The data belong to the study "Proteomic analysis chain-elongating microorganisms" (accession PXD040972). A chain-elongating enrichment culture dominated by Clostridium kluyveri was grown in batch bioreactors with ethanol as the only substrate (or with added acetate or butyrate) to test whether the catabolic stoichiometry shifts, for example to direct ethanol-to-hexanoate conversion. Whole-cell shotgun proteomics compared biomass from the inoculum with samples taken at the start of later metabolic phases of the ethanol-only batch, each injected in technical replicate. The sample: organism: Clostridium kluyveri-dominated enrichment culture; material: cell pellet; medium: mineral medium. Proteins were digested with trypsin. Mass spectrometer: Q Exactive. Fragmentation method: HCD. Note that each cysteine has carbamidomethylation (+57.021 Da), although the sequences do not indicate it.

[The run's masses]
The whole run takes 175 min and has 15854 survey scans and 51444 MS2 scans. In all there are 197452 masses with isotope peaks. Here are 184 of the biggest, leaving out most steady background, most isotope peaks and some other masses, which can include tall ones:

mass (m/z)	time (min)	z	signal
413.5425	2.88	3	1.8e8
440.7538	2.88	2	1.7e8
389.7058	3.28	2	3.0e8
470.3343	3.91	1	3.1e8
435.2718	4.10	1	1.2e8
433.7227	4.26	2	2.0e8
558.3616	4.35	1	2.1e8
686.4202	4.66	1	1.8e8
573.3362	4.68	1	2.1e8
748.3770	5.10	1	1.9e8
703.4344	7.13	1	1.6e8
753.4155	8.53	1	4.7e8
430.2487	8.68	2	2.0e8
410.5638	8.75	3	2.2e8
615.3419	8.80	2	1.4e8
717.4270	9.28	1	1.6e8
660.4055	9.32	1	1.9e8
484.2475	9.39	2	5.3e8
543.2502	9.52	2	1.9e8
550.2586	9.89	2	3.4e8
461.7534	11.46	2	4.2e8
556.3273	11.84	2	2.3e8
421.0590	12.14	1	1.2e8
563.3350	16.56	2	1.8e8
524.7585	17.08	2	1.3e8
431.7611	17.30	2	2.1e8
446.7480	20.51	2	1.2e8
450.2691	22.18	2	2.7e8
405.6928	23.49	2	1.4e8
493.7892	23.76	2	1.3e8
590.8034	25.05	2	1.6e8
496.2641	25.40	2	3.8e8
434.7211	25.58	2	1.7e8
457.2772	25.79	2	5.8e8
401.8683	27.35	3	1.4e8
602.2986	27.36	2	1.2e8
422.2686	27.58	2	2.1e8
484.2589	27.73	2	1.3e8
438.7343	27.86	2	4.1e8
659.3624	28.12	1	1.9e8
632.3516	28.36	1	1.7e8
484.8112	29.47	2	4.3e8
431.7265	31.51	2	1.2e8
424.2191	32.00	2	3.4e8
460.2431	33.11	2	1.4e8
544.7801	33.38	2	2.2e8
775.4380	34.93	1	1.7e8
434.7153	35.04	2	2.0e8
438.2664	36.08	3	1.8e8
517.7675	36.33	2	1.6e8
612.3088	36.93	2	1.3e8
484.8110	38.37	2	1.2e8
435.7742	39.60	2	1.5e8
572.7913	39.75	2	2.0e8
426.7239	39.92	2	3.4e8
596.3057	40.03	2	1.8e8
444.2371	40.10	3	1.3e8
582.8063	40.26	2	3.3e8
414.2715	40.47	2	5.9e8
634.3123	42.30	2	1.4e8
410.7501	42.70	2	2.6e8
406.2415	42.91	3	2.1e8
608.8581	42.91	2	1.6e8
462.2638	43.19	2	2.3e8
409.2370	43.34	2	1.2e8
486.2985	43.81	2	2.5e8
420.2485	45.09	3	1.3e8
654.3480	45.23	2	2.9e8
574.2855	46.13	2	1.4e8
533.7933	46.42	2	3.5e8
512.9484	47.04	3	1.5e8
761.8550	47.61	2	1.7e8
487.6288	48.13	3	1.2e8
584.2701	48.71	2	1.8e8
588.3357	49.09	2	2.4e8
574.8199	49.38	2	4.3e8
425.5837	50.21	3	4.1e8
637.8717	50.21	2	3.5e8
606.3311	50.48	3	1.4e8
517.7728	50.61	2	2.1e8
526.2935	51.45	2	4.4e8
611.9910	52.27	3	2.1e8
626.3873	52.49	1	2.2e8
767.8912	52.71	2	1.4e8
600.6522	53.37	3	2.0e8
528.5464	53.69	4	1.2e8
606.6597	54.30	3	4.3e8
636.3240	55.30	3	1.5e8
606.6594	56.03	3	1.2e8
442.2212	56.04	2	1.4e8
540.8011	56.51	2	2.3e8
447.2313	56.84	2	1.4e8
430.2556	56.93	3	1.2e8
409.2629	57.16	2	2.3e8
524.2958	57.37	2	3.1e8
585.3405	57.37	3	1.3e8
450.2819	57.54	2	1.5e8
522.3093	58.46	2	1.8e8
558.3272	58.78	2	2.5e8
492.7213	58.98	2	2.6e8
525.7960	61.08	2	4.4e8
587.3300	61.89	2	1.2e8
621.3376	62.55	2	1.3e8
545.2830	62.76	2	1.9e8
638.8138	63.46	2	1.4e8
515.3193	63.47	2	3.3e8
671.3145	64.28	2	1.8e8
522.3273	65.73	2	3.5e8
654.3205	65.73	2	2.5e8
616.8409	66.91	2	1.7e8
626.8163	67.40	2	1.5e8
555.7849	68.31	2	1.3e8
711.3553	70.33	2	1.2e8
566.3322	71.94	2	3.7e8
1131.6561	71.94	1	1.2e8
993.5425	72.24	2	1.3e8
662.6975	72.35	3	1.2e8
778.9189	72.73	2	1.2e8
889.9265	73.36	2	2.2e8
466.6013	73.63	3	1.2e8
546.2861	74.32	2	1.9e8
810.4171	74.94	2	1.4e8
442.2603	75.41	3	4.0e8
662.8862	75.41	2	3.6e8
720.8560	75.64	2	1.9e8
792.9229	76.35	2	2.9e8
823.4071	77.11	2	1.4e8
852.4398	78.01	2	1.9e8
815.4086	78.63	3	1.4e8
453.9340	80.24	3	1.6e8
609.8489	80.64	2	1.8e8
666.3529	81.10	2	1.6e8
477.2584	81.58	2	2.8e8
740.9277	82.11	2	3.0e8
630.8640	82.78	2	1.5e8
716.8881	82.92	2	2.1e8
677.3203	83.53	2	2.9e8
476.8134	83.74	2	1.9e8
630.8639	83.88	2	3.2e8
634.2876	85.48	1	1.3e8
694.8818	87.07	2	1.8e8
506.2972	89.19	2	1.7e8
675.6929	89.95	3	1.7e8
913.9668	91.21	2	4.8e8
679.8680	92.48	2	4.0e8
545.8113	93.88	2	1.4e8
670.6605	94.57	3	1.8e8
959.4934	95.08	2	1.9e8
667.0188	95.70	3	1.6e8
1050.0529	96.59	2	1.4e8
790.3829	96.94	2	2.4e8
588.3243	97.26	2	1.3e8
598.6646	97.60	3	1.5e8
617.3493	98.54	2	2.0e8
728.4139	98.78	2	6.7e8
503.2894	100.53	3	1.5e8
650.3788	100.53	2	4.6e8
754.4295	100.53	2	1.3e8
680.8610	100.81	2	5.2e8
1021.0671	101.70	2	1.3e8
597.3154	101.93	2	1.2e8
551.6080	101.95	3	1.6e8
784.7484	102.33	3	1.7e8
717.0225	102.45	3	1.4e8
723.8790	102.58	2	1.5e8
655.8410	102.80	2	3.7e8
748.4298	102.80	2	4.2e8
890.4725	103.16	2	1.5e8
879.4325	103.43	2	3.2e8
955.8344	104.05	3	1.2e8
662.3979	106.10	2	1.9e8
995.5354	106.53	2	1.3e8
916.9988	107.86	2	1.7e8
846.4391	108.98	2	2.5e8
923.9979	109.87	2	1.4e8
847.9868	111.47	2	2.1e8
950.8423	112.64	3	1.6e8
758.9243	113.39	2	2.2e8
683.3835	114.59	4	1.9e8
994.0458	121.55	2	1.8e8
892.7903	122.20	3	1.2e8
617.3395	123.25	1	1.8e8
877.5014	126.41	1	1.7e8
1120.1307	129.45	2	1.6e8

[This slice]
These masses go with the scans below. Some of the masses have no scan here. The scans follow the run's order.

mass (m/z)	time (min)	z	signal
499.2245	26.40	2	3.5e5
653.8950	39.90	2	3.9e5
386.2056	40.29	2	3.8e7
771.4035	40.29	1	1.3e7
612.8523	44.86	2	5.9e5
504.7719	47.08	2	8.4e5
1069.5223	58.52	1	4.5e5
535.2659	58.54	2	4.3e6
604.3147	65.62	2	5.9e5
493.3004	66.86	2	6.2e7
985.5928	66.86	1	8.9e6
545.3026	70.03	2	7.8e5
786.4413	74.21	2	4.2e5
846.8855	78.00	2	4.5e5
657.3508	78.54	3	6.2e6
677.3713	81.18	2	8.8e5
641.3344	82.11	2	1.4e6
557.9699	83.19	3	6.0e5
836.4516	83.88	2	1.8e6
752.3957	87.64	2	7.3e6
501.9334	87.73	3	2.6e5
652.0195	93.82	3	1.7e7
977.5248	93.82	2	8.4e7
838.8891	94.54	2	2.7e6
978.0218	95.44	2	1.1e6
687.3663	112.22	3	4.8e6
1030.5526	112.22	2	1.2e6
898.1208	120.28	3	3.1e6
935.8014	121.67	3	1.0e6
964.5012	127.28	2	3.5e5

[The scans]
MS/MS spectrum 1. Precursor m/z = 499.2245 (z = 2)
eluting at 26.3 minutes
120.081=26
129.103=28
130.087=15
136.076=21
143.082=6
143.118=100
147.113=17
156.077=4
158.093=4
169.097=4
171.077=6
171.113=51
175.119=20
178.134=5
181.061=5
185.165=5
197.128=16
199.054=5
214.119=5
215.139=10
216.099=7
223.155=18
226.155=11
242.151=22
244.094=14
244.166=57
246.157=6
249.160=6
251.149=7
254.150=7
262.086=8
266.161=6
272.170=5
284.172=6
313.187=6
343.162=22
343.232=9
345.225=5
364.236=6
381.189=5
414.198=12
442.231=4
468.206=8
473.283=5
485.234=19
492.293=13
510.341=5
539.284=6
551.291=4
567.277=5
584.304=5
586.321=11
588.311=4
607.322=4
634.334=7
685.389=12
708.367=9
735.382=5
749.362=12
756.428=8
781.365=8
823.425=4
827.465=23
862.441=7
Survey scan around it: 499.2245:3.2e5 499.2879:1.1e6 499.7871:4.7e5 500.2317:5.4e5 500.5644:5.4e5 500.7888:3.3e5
Best hit: CETDFVAR
Confidence in the match: 90%
Next best: none
Peak identities:
* 175.119 = y1
* 246.157 = y2
* 345.225 = y3
* 492.293 = y4
* 607.322 = y5
* 708.367 = y6
* 158.093 = y1-NH3
* 262.086 = a2
* 120.081 = immonium F

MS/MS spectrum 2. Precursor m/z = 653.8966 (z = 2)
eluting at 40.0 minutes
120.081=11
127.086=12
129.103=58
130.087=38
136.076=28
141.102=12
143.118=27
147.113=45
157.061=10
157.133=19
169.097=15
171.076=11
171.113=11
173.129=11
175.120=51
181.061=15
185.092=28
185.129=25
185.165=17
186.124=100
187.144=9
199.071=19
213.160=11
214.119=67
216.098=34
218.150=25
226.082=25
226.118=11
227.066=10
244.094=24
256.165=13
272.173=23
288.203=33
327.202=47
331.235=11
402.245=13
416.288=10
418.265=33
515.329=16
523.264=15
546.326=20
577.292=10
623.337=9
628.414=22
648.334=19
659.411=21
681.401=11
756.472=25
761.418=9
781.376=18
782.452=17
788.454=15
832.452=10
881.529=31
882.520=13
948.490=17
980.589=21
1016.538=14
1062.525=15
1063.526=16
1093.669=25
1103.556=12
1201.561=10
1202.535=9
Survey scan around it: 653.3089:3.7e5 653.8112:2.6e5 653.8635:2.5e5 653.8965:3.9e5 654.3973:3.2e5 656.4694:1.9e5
Best hit: NVLVVTHQGVIK
Confidence in the match: 99%
Next best: none
Peak identities:
* 147.113 = y1
* 416.288 = y4
* 681.401 = y6
* 782.452 = y7
* 881.529 = y8
* 980.589 = y9
* 1093.669 = y10
* 214.119 = b2
* 327.202 = b3
* 129.103 = y1-H2O
* 130.087 = y1-NH3
* 186.124 = a2
Looks chimeric with: GLENHQLIINR/2 at m/z 653.86, with b2 171.113, y1 175.120, y3 402.245, y4 515.329, y5 628.414, y6 756.472

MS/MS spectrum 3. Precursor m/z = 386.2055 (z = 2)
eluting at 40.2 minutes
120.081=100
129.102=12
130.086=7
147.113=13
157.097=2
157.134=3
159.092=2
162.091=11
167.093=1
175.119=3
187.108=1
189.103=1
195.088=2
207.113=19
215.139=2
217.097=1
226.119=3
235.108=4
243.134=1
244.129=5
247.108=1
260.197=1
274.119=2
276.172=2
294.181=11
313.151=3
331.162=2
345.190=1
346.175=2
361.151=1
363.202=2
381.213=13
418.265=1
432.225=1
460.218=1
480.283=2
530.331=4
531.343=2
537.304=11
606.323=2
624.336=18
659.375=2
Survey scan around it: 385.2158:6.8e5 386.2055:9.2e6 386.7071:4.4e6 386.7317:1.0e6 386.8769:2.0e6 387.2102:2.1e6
Best hit: FSGVSFK
Confidence in the match: 98%
Next best: none
Peak identities:
* 147.113 = y1
* 294.181 = y2
* 381.213 = y3
* 480.283 = y4
* 537.304 = y5
* 624.336 = y6
* 235.108 = b2
* 129.102 = y1-H2O
* 130.086 = y1-NH3
* 276.172 = y2-H2O
* 363.202 = y3-H2O
* 606.323 = y6-H2O
* 217.097 = b2-H2O
* 274.119 = b3-H2O
* 460.218 = b5-H2O
* 207.113 = a2
* 157.097 = int(GV)
* 187.108 = int(VS)
* 226.119 = int(SGV-H2O)
* 244.129 = int(SGV)
* 331.162 = int(SGVS)
* 120.081 = immonium F

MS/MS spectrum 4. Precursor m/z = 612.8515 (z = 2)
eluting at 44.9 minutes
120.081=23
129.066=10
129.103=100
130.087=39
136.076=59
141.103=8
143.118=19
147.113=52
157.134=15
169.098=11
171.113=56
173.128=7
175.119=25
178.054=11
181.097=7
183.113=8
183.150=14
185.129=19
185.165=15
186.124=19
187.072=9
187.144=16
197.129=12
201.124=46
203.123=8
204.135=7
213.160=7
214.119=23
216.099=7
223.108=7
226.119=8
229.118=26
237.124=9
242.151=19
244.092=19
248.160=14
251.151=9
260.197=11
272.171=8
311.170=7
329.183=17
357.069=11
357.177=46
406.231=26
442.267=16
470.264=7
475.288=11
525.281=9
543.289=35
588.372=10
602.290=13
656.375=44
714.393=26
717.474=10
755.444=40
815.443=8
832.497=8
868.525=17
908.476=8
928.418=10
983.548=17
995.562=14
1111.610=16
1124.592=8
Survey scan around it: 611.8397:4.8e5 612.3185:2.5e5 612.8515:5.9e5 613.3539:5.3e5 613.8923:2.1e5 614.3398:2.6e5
Best hit: LGADIVLHSATK
Confidence in the match: 99%
Next best: none
Peak identities:
* 147.113 = y1
* 248.160 = y2
* 406.231 = y4
* 543.289 = y5
* 656.375 = y6
* 755.444 = y7
* 868.525 = y8
* 983.548 = y9
* 1111.610 = y11
* 171.113 = b2
* 242.151 = b3
* 357.177 = b4
* 470.264 = b5
* 129.103 = y1-H2O
* 130.087 = y1-NH3
* 525.281 = y5-H2O
* 143.118 = a2
* 329.183 = a4
* 442.267 = a5
* 244.092 = int(GAD)

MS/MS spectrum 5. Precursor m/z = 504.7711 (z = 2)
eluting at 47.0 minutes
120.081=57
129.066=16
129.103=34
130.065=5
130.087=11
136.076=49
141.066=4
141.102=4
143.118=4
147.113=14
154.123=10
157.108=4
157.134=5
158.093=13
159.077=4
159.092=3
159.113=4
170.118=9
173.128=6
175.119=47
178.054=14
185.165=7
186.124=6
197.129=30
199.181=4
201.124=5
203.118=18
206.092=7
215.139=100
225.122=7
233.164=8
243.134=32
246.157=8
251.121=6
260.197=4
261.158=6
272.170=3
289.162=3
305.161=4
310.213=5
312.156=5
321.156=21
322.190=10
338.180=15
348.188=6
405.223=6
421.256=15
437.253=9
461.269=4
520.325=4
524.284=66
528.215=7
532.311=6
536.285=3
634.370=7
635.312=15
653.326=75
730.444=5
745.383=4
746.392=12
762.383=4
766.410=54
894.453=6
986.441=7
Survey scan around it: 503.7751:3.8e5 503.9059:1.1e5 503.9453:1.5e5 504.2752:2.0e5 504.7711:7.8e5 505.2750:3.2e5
Best hit: EIIESVYR
Confidence in the match: 99%
Next best: none
Peak identities:
* 175.119 = y1
* 338.180 = y2
* 437.253 = y3
* 524.284 = y4
* 653.326 = y5
* 766.410 = y6
* 243.134 = b2
* 157.108 = y1-H2O
* 158.093 = y1-NH3
* 321.156 = y2-NH3
* 635.312 = y5-H2O
* 225.122 = b2-H2O
* 215.139 = a2
* 136.076 = immonium Y

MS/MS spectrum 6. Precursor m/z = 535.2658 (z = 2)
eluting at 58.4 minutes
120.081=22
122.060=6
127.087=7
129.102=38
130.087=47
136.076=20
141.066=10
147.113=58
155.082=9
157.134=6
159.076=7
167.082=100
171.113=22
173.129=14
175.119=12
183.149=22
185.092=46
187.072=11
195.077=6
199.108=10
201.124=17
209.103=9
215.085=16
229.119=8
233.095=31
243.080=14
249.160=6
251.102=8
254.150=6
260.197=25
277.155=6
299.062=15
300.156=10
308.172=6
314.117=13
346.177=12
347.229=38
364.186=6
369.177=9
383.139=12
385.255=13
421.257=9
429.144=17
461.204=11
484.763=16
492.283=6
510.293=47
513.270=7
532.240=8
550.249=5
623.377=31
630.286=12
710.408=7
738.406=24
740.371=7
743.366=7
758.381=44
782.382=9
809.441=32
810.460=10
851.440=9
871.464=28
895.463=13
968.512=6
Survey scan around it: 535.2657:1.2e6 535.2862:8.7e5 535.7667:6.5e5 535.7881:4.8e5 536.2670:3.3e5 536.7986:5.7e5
Best hit: EMADIYSIK
Confidence in the match: 99%
Next best: none
Peak identities:
* 147.113 = y1
* 260.197 = y2
* 347.229 = y3
* 510.293 = y4
* 623.377 = y5
* 738.406 = y6
* 809.441 = y7
* 129.102 = y1-H2O
* 130.087 = y1-NH3
* 492.283 = y4-H2O
* 243.080 = b2-H2O
* 314.117 = b3-H2O
* 429.144 = b4-H2O
* 233.095 = a2
* 300.156 = int(ADI)
* 346.177 = int(IYS-H2O)
* 364.186 = int(IYS)
* 136.076 = immonium Y

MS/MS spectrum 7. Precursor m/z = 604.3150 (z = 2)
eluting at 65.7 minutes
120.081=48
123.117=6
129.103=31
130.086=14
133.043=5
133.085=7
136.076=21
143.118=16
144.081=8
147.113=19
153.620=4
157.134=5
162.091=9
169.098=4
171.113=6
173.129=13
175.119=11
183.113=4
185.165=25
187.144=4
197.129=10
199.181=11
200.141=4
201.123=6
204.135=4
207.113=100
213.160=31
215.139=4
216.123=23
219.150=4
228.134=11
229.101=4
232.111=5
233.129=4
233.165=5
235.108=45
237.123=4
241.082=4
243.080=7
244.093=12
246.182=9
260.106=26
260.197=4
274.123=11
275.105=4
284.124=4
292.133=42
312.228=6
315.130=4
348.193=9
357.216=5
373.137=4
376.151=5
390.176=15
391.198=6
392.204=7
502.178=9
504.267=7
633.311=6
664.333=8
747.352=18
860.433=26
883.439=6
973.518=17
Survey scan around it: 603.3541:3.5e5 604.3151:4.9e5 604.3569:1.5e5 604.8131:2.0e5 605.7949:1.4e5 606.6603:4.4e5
Best hit: SFLLNEEEVK
Confidence in the match: 99%
Next best: none
Peak identities:
* 147.113 = y1
* 246.182 = y2
* 504.267 = y4
* 633.311 = y5
* 747.352 = y6
* 860.433 = y7
* 973.518 = y8
* 235.108 = b2
* 348.193 = b3
* 129.103 = y1-H2O
* 130.086 = y1-NH3
* 357.216 = y3-H2O
* 207.113 = a2
* 373.137 = int(NEE)
* 502.178 = int(NEEE)
* 120.081 = immonium F

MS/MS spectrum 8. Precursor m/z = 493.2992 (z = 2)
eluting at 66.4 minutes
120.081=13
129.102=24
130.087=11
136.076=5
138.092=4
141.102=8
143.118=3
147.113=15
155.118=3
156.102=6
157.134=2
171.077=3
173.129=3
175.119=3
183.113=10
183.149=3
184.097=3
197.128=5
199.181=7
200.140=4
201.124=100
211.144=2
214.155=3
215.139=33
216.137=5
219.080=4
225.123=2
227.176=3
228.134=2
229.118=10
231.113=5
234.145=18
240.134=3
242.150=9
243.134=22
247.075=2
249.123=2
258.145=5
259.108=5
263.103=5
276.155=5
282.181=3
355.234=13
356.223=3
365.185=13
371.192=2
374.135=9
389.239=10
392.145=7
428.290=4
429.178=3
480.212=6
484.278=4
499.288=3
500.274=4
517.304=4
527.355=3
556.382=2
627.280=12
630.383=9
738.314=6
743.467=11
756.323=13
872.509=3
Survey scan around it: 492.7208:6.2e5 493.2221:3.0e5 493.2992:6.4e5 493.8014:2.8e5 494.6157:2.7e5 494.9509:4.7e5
Best hit: LEILQIEK
Confidence in the match: 99%
Next best: none
Peak identities:
* 147.113 = y1
* 276.155 = y2
* 389.239 = y3
* 630.383 = y5
* 743.467 = y6
* 872.509 = y7
* 243.134 = b2
* 129.102 = y1-H2O
* 130.087 = y1-NH3
* 258.145 = y2-H2O
* 499.288 = y4-H2O
* 500.274 = y4-NH3
* 225.123 = b2-H2O
* 215.139 = a2
* 355.234 = int(ILQ)
* 371.192 = int(QIE)
* 484.278 = int(EILQ)

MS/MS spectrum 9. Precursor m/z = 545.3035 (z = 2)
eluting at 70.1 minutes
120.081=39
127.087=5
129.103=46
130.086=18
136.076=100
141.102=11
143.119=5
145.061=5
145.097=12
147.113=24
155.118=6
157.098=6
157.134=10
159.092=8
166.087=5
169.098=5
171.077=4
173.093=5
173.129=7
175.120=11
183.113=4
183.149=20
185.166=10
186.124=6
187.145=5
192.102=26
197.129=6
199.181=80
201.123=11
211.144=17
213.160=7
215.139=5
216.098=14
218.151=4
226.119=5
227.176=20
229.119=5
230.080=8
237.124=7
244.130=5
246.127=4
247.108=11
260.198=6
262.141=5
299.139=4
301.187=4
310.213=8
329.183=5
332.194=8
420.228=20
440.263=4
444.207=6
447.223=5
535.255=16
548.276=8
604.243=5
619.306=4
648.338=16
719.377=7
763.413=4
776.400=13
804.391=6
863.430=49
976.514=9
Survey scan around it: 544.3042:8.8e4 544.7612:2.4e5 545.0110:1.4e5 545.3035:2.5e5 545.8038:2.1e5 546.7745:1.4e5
Best hit: LLSGALDCLK
Confidence in the match: 99%
Next best: none
Peak identities:
* 147.113 = y1
* 260.198 = y2
* 420.228 = y3
* 535.255 = y4
* 648.338 = y5
* 719.377 = y6
* 776.400 = y7
* 863.430 = y8
* 976.514 = y9
* 227.176 = b2
* 129.103 = y1-H2O
* 130.086 = y1-NH3
* 199.181 = a2
* 216.098 = int(SGA)
* 329.183 = int(LSGA)

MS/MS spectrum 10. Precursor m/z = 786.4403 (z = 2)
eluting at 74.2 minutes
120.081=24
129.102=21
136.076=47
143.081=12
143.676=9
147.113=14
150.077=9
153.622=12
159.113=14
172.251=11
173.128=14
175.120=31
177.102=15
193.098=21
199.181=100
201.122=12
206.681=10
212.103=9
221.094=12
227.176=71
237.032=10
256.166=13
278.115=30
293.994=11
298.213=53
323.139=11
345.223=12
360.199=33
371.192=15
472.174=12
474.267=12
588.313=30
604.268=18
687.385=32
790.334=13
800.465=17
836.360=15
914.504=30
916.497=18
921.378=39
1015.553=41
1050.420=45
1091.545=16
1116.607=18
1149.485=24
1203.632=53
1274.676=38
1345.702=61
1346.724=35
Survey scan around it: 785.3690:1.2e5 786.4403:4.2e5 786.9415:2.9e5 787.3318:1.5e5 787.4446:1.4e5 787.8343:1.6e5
Best hit: IIAASTTNLVNEAVR
Confidence in the match: 99%
Next best: none
Peak identities:
* 175.120 = y1
* 345.223 = y3
* 474.267 = y4
* 588.313 = y5
* 687.385 = y6
* 800.465 = y7
* 914.504 = y8
* 1015.553 = y9
* 1116.607 = y10
* 1203.632 = y11
* 1274.676 = y12
* 1345.702 = y13
* 227.176 = b2
* 298.213 = b3
* 199.181 = a2
* 143.081 = int(AA)
* 256.166 = int(IAA)

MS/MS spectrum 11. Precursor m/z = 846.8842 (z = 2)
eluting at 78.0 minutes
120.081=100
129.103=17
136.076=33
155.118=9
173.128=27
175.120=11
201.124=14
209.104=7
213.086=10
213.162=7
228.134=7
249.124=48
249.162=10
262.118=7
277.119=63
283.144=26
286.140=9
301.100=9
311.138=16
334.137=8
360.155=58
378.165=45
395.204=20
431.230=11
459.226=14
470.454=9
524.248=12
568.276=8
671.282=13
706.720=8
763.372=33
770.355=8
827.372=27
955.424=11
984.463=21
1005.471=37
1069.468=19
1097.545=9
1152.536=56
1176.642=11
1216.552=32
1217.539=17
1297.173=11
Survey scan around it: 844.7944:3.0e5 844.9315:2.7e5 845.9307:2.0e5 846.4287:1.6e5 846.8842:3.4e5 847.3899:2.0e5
Best hit: FETVFNQGVM[Oxidation]EGYR
Confidence in the match: 99%
Next best: none
Peak identities:
* 175.120 = y1
* 395.204 = y3
* 524.248 = y4
* 671.282 = y5
* 770.355 = y6
* 827.372 = y7
* 955.424 = y8
* 1069.468 = y9
* 1216.552 = y10
* 277.119 = b2
* 378.165 = b3
* 763.372 = y7-CH4SO
* 360.155 = b3-H2O
* 459.226 = b4-H2O
* 1005.471 = b9-NH3
* 249.124 = a2
* 173.128 = int(TV-CO)
* 201.124 = int(TV)
* 262.118 = int(FN)
* 120.081 = immonium F
* 136.076 = immonium Y

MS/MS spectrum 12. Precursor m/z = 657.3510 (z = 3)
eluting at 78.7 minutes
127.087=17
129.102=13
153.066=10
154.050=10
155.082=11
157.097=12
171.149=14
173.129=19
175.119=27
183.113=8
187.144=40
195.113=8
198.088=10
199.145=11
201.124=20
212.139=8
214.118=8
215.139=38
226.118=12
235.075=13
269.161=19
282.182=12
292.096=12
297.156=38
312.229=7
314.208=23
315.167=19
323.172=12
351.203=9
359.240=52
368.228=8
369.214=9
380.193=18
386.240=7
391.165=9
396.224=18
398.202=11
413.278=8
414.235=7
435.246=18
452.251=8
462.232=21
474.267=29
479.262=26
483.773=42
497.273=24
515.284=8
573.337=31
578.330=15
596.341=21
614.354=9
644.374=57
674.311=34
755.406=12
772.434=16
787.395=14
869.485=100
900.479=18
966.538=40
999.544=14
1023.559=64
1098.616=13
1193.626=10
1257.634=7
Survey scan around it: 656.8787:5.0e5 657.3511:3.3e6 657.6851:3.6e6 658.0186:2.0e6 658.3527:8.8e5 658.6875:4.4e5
Best hit: VGGTVTVVSM[Oxidation]GPPQAVDALR
Confidence in the match: 99%
Next best: none
Peak identities:
* 175.119 = y1
* 359.240 = y3
* 474.267 = y4
* 573.337 = y5
* 644.374 = y6
* 772.434 = y7
* 869.485 = y8
* 435.246 = y8 2+
* 966.538 = y9
* 483.773 = y9 2+
* 1023.559 = y10
* 1257.634 = y12
* 157.097 = b2
* 214.118 = b3
* 315.167 = b4
* 414.235 = b5
* 515.284 = b6
* 614.354 = b7
* 755.406 = y7-NH3
* 1193.626 = y12-CH4SO
* 297.156 = b4-H2O
* 396.224 = b5-H2O
* 497.273 = b6-H2O
* 596.341 = b7-H2O
* 129.102 = a2
* 386.240 = a5
* 127.087 = int(GP-CO)
* 155.082 = int(GP)
* 171.149 = int(VV-CO)
* 173.129 = int(TV-CO)
* 183.113 = int(TV-H2O)
* 195.113 = int(PP)
* 199.145 = int(VV)
* 201.124 = int(TV)
* 226.118 = int(PQ)
* 235.075 = int(SM[Oxidation])
* 292.096 = int(SM[Oxidation]G)
* 323.172 = int(PPQ)
* 380.193 = int(GPPQ)
* 391.165 = int(VSM[Oxidation]G)
Looks chimeric with: TIVVILPDTGER/2 at m/z 656.88, with b2 215.139, b3 314.208, b4 413.278, y4 462.232, y6 674.311, y7 787.395, y8 900.479, y9 999.544, y10 1098.616

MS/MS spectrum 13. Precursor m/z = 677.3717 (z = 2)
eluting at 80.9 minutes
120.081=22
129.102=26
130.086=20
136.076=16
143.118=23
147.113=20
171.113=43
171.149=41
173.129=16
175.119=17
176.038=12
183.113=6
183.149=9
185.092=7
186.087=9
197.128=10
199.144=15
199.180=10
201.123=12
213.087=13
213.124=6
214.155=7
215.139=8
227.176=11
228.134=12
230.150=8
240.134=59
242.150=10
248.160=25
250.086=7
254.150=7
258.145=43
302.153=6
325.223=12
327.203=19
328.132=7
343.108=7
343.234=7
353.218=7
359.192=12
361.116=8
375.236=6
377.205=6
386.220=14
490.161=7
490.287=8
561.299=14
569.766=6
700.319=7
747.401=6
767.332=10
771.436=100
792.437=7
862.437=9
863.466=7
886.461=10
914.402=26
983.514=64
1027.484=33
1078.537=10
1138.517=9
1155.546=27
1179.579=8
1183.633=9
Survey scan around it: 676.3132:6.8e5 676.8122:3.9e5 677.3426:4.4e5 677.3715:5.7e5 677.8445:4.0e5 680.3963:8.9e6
Best hit: VASLPDPIGEVTR
Confidence in the match: 99%
Next best: none
Peak identities:
* 175.119 = y1
* 375.236 = y3
* 561.299 = y5
* 771.436 = y7
* 386.220 = y7 2+
* 886.461 = y8
* 983.514 = y9
* 1183.633 = y11
* 171.113 = b2
* 258.145 = b3
* 240.134 = b3-H2O
* 353.218 = b4-H2O
* 143.118 = a2
* 230.150 = a3
* 173.129 = int(SL-CO)
* 183.113 = int(SL-H2O)
* 185.092 = int(PD-CO)
* 201.123 = int(SL)
* 213.087 = int(PD)

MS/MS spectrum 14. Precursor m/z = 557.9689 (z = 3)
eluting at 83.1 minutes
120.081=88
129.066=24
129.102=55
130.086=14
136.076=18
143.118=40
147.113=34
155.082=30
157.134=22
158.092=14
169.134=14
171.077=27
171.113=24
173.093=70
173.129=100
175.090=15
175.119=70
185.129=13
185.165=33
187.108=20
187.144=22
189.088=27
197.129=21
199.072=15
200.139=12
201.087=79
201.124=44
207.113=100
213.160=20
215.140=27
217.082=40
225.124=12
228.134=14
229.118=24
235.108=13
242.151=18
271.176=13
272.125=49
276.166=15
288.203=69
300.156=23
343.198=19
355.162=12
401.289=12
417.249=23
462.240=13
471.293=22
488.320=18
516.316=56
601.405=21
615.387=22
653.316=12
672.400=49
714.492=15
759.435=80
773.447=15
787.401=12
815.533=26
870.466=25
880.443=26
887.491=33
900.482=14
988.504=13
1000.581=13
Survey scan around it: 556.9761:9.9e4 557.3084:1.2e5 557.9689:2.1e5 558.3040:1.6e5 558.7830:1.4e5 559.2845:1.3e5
Best hit: AEAVEATLQSGVVEIR
Confidence in the match: 99%
Next best: none
Peak identities:
* 175.119 = y1
* 288.203 = y2
* 417.249 = y3
* 516.316 = y4
* 615.387 = y5
* 672.400 = y6
* 759.435 = y7
* 887.491 = y8
* 1000.581 = y9
* 201.087 = b2
* 272.125 = b3
* 158.092 = y1-NH3
* 271.176 = y2-NH3
* 870.466 = y8-NH3
* 173.093 = a2
* 300.156 = int(EAV)
* 343.198 = int(TLQ)

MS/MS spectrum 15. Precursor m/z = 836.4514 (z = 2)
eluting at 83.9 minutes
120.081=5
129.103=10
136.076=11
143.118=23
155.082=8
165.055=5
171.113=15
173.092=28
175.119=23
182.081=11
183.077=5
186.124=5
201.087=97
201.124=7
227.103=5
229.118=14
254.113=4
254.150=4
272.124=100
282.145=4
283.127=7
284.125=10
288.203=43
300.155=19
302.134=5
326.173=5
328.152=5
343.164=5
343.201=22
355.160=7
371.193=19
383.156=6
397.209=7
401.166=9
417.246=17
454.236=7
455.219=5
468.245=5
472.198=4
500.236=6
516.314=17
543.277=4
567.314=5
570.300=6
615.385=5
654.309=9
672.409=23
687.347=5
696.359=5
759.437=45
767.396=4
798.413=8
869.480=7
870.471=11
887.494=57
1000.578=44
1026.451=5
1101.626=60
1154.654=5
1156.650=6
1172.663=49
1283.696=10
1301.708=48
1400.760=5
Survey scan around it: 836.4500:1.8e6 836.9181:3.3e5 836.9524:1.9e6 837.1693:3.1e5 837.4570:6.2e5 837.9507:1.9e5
Same neutral mass as scan 14, in a different charge state. The peaks in common include scan 14's y2, y3, y4, y5, y6, y7, y8 and y9.
Best hit: AEAVEATLQSGVVEIR
Confidence in the match: 99%
Next best: none
Peak identities:
* 175.119 = y1
* 288.203 = y2
* 417.246 = y3
* 516.314 = y4
* 615.385 = y5
* 672.409 = y6
* 759.437 = y7
* 887.494 = y8
* 1000.578 = y9
* 1101.626 = y10
* 1172.663 = y11
* 1301.708 = y12
* 201.087 = b2
* 272.124 = b3
* 371.193 = b4
* 500.236 = b5
* 869.480 = y8-H2O
* 870.471 = y8-NH3
* 1154.654 = y11-H2O
* 1283.696 = y12-H2O
* 183.077 = b2-H2O
* 254.113 = b3-H2O
* 654.309 = b7-H2O
* 767.396 = b8-H2O
* 173.092 = a2
* 343.201 = a4
* 143.118 = int(AV-CO)
* 171.113 = int(AV)
* 201.124 = int(VE-CO)
* 229.118 = int(VE)
* 282.145 = int(EAV-H2O)
* 284.125 = int(EAT-H2O)
* 300.155 = int(EAV)
* 302.134 = int(EAT)

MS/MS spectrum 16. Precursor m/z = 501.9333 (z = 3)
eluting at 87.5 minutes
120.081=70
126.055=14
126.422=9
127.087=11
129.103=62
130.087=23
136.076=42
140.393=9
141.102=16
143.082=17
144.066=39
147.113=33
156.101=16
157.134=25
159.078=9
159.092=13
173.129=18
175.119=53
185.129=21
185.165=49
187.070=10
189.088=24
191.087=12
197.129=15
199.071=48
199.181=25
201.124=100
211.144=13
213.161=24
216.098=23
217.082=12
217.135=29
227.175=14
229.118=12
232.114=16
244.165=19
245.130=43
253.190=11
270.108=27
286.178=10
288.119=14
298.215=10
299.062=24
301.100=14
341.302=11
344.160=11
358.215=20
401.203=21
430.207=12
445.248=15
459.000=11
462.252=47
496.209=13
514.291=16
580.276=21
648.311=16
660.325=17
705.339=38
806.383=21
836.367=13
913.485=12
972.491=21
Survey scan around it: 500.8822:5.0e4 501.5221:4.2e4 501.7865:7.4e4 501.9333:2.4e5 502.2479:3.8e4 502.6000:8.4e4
Best hit: DTALILATGGEGMVR
Confidence in the match: 99%
Next best: none
Peak identities:
* 175.119 = y1
* 462.252 = y4
* 648.311 = y6
* 705.339 = y7
* 806.383 = y8
* 217.082 = b2
* 288.119 = b3
* 401.203 = b4
* 514.291 = b5
* 913.485 = b10
* 344.160 = y7-H2O 2+
* 430.207 = y9-H2O 2+
* 972.491 = y10-H2O
* 199.071 = b2-H2O
* 270.108 = b3-H2O
* 189.088 = a2
* 216.098 = int(TGG)
* 286.178 = int(TAL)
* 298.215 = int(ALI)

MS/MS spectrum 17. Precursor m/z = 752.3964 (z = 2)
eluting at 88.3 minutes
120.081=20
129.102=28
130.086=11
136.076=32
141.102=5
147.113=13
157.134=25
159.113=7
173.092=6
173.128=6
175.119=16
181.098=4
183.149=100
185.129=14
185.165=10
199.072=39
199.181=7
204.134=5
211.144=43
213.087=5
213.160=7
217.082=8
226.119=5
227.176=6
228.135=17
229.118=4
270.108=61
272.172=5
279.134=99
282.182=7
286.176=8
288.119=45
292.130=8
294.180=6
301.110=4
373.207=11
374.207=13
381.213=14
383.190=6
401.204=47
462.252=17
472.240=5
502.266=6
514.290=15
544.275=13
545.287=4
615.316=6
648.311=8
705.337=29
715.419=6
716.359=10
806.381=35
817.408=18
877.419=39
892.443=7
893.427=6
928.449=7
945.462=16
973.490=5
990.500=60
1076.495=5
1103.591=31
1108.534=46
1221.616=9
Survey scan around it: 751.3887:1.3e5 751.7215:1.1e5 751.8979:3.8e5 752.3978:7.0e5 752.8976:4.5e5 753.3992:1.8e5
Same neutral mass as scan 16, at another charge. Recurring here: that scan's b3, b4, b5, y1, y4, y6, y7 and y8.
Best hit: DTALILATGGEGMVR
Confidence in the match: 99%
Next best: none
Peak identities:
* 175.119 = y1
* 462.252 = y4
* 648.311 = y6
* 705.337 = y7
* 806.381 = y8
* 877.419 = y9
* 990.500 = y10
* 1103.591 = y11
* 217.082 = b2
* 288.119 = b3
* 401.204 = b4
* 514.290 = b5
* 973.490 = y10-NH3
* 199.072 = b2-H2O
* 270.108 = b3-H2O
* 383.190 = b4-H2O
* 373.207 = a4
* 286.176 = int(TAL)

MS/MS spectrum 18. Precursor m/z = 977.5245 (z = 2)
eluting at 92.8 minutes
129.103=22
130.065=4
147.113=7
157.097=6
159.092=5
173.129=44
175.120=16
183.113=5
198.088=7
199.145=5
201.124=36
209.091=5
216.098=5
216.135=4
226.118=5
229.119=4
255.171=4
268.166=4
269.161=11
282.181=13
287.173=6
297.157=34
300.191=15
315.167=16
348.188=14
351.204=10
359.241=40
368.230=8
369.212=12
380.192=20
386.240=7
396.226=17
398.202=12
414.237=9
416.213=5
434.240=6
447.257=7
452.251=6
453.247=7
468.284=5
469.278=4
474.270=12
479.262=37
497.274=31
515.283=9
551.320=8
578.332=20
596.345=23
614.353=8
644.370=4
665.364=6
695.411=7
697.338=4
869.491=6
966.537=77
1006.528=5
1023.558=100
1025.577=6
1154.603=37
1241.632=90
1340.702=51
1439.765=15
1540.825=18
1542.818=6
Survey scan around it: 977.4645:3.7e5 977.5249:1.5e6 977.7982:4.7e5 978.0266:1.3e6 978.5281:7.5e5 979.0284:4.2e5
Against scan 12, the neutral mass is about 16.00 Da lighter. The peaks in common include that scan's b7, y1, y3, y4, y6, y8, y9 and y10. Shifted by that mass: that scan's y12 to 1241.632.
Best hit: VGGTVTVVSMGPPQAVDALR
Confidence in the match: 99%
Next best: none
Peak identities:
* 175.120 = y1
* 359.241 = y3
* 474.270 = y4
* 644.370 = y6
* 869.491 = y8
* 966.537 = y9
* 1023.558 = y10
* 1154.603 = y11
* 1241.632 = y12
* 1340.702 = y13
* 1439.765 = y14
* 1540.825 = y15
* 157.097 = b2
* 315.167 = b4
* 414.237 = b5
* 515.283 = b6
* 614.353 = b7
* 1006.528 = y10-NH3
* 297.157 = b4-H2O
* 396.226 = b5-H2O
* 497.274 = b6-H2O
* 596.345 = b7-H2O
* 695.411 = b8-H2O
* 129.103 = a2
* 287.173 = a4
* 386.240 = a5
* 173.129 = int(TV-CO)
* 183.113 = int(TV-H2O)
* 198.088 = int(GGT-H2O)
* 199.145 = int(VV)
* 201.124 = int(TV)
* 216.098 = int(GGT)
* 226.118 = int(PQ)
* 282.181 = int(VTV-H2O)
* 300.191 = int(VTV)
* 380.192 = int(GPPQ)

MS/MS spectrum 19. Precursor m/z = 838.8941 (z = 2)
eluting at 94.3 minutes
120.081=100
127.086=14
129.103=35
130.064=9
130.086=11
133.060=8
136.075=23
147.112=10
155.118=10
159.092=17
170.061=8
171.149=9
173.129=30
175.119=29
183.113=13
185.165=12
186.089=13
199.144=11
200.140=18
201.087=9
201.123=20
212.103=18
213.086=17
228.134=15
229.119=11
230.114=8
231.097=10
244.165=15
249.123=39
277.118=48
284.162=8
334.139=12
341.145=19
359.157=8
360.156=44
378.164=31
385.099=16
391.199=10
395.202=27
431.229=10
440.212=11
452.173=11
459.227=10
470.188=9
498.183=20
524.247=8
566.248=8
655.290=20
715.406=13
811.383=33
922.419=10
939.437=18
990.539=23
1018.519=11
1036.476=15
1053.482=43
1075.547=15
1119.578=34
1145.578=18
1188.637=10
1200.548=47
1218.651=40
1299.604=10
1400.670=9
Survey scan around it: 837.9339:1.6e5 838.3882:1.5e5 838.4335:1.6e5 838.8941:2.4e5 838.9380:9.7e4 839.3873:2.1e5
Relative to scan 11, the neutral mass is about 15.98 Da lighter. Shared peaks include that scan's b2, b3, y1, y3 and y4. Shifted by that mass: that scan's y5 to 655.290, y7 to 811.383, y8 to 939.437, y9 to 1053.482, y10 to 1200.548.
Best hit: FETVFNQGVMEGYR
Confidence in the match: 99%
Next best: none
Peak identities:
* 175.119 = y1
* 395.202 = y3
* 524.247 = y4
* 655.290 = y5
* 811.383 = y7
* 939.437 = y8
* 1053.482 = y9
* 1200.548 = y10
* 1299.604 = y11
* 1400.670 = y12
* 277.118 = b2
* 378.164 = b3
* 922.419 = y8-NH3
* 360.156 = b3-H2O
* 459.227 = b4-H2O
* 249.123 = a2
* 173.129 = int(TV-CO)
* 183.113 = int(TV-H2O)
* 186.089 = int(QG)
* 201.123 = int(TV)
* 213.086 = int(ET-H2O)
* 231.097 = int(ET)
* 120.081 = immonium F
* 136.075 = immonium Y

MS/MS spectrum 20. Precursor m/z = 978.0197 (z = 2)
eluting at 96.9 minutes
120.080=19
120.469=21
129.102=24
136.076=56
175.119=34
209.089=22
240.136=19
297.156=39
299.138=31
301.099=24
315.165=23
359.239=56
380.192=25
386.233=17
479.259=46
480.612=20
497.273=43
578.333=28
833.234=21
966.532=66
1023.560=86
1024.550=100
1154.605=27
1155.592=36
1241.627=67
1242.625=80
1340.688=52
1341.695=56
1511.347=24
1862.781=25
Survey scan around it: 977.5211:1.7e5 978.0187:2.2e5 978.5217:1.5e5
Best hit: VGGTVTVVSMGPPQAVDALR at M+1
Confidence in the match: 35%
Next best: VGGTVTVVSMGPPQ[Deamidated]AVDALR, probability 20%
The extra dalton could be deamidation or an isotope peak.
Peak identities under the best match:
* 175.119 = y1
* 359.239 = y3
* 966.532 = y9
* 1023.560 = y10
* 1154.605 = y11
* 1241.627 = y12
* 1340.688 = y13
* 315.165 = b4
* 297.156 = b4-H2O
* 497.273 = b6-H2O
* 129.102 = a2
* 380.192 = int(GPPQ)
* 1242.625 = y12 isotope
* 1341.695 = y13 isotope

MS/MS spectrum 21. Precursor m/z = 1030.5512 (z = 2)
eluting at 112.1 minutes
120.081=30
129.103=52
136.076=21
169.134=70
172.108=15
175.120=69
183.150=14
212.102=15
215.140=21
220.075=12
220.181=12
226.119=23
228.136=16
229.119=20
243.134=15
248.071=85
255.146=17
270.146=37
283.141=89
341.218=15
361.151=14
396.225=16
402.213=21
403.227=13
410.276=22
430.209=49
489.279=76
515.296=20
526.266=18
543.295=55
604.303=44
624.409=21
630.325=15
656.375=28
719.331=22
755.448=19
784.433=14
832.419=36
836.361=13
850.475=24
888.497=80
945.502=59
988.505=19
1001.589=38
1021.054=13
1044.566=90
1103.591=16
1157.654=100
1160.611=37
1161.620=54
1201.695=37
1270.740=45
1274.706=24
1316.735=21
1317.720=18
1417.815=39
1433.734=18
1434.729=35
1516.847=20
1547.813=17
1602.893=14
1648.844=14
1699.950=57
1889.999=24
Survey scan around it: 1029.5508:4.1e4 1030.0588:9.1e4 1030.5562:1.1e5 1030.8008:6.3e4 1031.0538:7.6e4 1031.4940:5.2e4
Best hit: SCLPGQFIIVIIDDKGER
Confidence in the match: 99%
Next best: none
Peak identities:
* 175.120 = y1
* 489.279 = y4
* 604.303 = y5
* 719.331 = y6
* 832.419 = y7
* 945.502 = y8
* 1044.566 = y9
* 1157.654 = y10
* 1270.740 = y11
* 1417.815 = y12
* 1602.893 = y14
* 1699.950 = y15
* 248.071 = b2
* 361.151 = b3
* 220.075 = a2
* 283.141 = int(PGQ)
* 396.225 = int(LPGQ)
* 430.209 = int(PGQF)
* 543.295 = int(PGQFI)
* 656.375 = int(PGQFII)
* 120.081 = immonium F

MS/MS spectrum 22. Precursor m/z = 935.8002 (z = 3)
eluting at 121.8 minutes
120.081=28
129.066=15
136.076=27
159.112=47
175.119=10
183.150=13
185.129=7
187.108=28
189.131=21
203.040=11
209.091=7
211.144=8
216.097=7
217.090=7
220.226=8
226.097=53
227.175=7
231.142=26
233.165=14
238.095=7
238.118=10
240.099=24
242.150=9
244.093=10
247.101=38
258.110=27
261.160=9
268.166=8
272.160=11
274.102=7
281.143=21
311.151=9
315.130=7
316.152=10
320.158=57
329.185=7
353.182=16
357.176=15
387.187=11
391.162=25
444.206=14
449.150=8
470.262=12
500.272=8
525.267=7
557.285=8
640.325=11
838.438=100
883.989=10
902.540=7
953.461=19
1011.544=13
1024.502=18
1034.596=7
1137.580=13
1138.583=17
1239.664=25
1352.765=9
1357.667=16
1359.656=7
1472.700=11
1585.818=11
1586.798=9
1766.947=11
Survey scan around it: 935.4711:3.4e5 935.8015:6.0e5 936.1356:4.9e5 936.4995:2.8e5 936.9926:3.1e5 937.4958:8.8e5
Best hit: AVEQLYDSALLLDGYLSDPHQMVAR at M+1
Confidence in the match: 50%
Next best: none
Peak identities:
* 175.119 = y1
* 838.438 = y7
* 953.461 = y8
* 272.160 = a3
* 136.076 = immonium Y

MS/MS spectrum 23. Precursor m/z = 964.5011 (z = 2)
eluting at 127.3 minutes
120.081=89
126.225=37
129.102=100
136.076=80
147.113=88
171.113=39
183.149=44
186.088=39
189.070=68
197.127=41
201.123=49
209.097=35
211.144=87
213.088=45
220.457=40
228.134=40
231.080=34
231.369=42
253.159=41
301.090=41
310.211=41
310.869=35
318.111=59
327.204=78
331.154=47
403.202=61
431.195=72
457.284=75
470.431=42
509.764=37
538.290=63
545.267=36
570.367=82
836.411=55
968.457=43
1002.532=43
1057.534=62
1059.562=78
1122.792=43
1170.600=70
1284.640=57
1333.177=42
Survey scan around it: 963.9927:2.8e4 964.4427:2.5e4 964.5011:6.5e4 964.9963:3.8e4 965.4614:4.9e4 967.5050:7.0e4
Best hit: IGMEIVNIVEQYYLDK at M+1
Confidence in the match: 90%
Next best: none
Peak identities:
* 147.113 = y1
* 538.290 = y4
* 1057.534 = y8
* 1170.600 = y9
* 1284.640 = y10
* 171.113 = b2
* 431.195 = b4
* 129.102 = y1-H2O
* 403.202 = a4
* 318.111 = int(GME)
* 327.204 = int(IVN)
* 136.076 = immonium Y

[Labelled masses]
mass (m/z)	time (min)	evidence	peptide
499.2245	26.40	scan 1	CETDFVAR
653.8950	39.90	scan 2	NVLVVTHQGVIK
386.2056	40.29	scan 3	FSGVSFK
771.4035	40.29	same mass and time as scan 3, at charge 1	FSGVSFK
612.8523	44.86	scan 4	LGADIVLHSATK
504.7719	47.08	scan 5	EIIESVYR
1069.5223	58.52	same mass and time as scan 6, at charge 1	EMADIYSIK
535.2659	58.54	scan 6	EMADIYSIK
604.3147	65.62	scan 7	SFLLNEEEVK
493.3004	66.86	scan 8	LEILQIEK
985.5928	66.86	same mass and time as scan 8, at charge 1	LEILQIEK
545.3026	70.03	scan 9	LLSGALDCLK
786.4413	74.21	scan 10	IIAASTTNLVNEAVR
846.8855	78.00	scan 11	FETVFNQGVM[Oxidation]EGYR
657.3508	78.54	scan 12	VGGTVTVVSM[Oxidation]GPPQAVDALR
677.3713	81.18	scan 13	VASLPDPIGEVTR
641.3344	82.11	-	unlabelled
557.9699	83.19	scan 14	AEAVEATLQSGVVEIR
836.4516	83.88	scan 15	AEAVEATLQSGVVEIR
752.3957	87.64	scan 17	DTALILATGGEGMVR
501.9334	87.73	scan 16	DTALILATGGEGMVR
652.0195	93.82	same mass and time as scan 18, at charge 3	VGGTVTVVSMGPPQAVDALR
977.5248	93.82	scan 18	VGGTVTVVSMGPPQAVDALR
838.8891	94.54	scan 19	FETVFNQGVMEGYR
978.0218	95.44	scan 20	VGGTVTVVSMGPPQAVDALR at M+1 (only a guess)
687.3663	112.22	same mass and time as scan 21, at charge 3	SCLPGQFIIVIIDDKGER
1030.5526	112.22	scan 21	SCLPGQFIIVIIDDKGER
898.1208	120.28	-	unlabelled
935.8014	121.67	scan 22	AVEQLYDSALLLDGYLSDPHQMVAR at M+1 (only a guess)
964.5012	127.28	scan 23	IGMEIVNIVEQYYLDK at M+1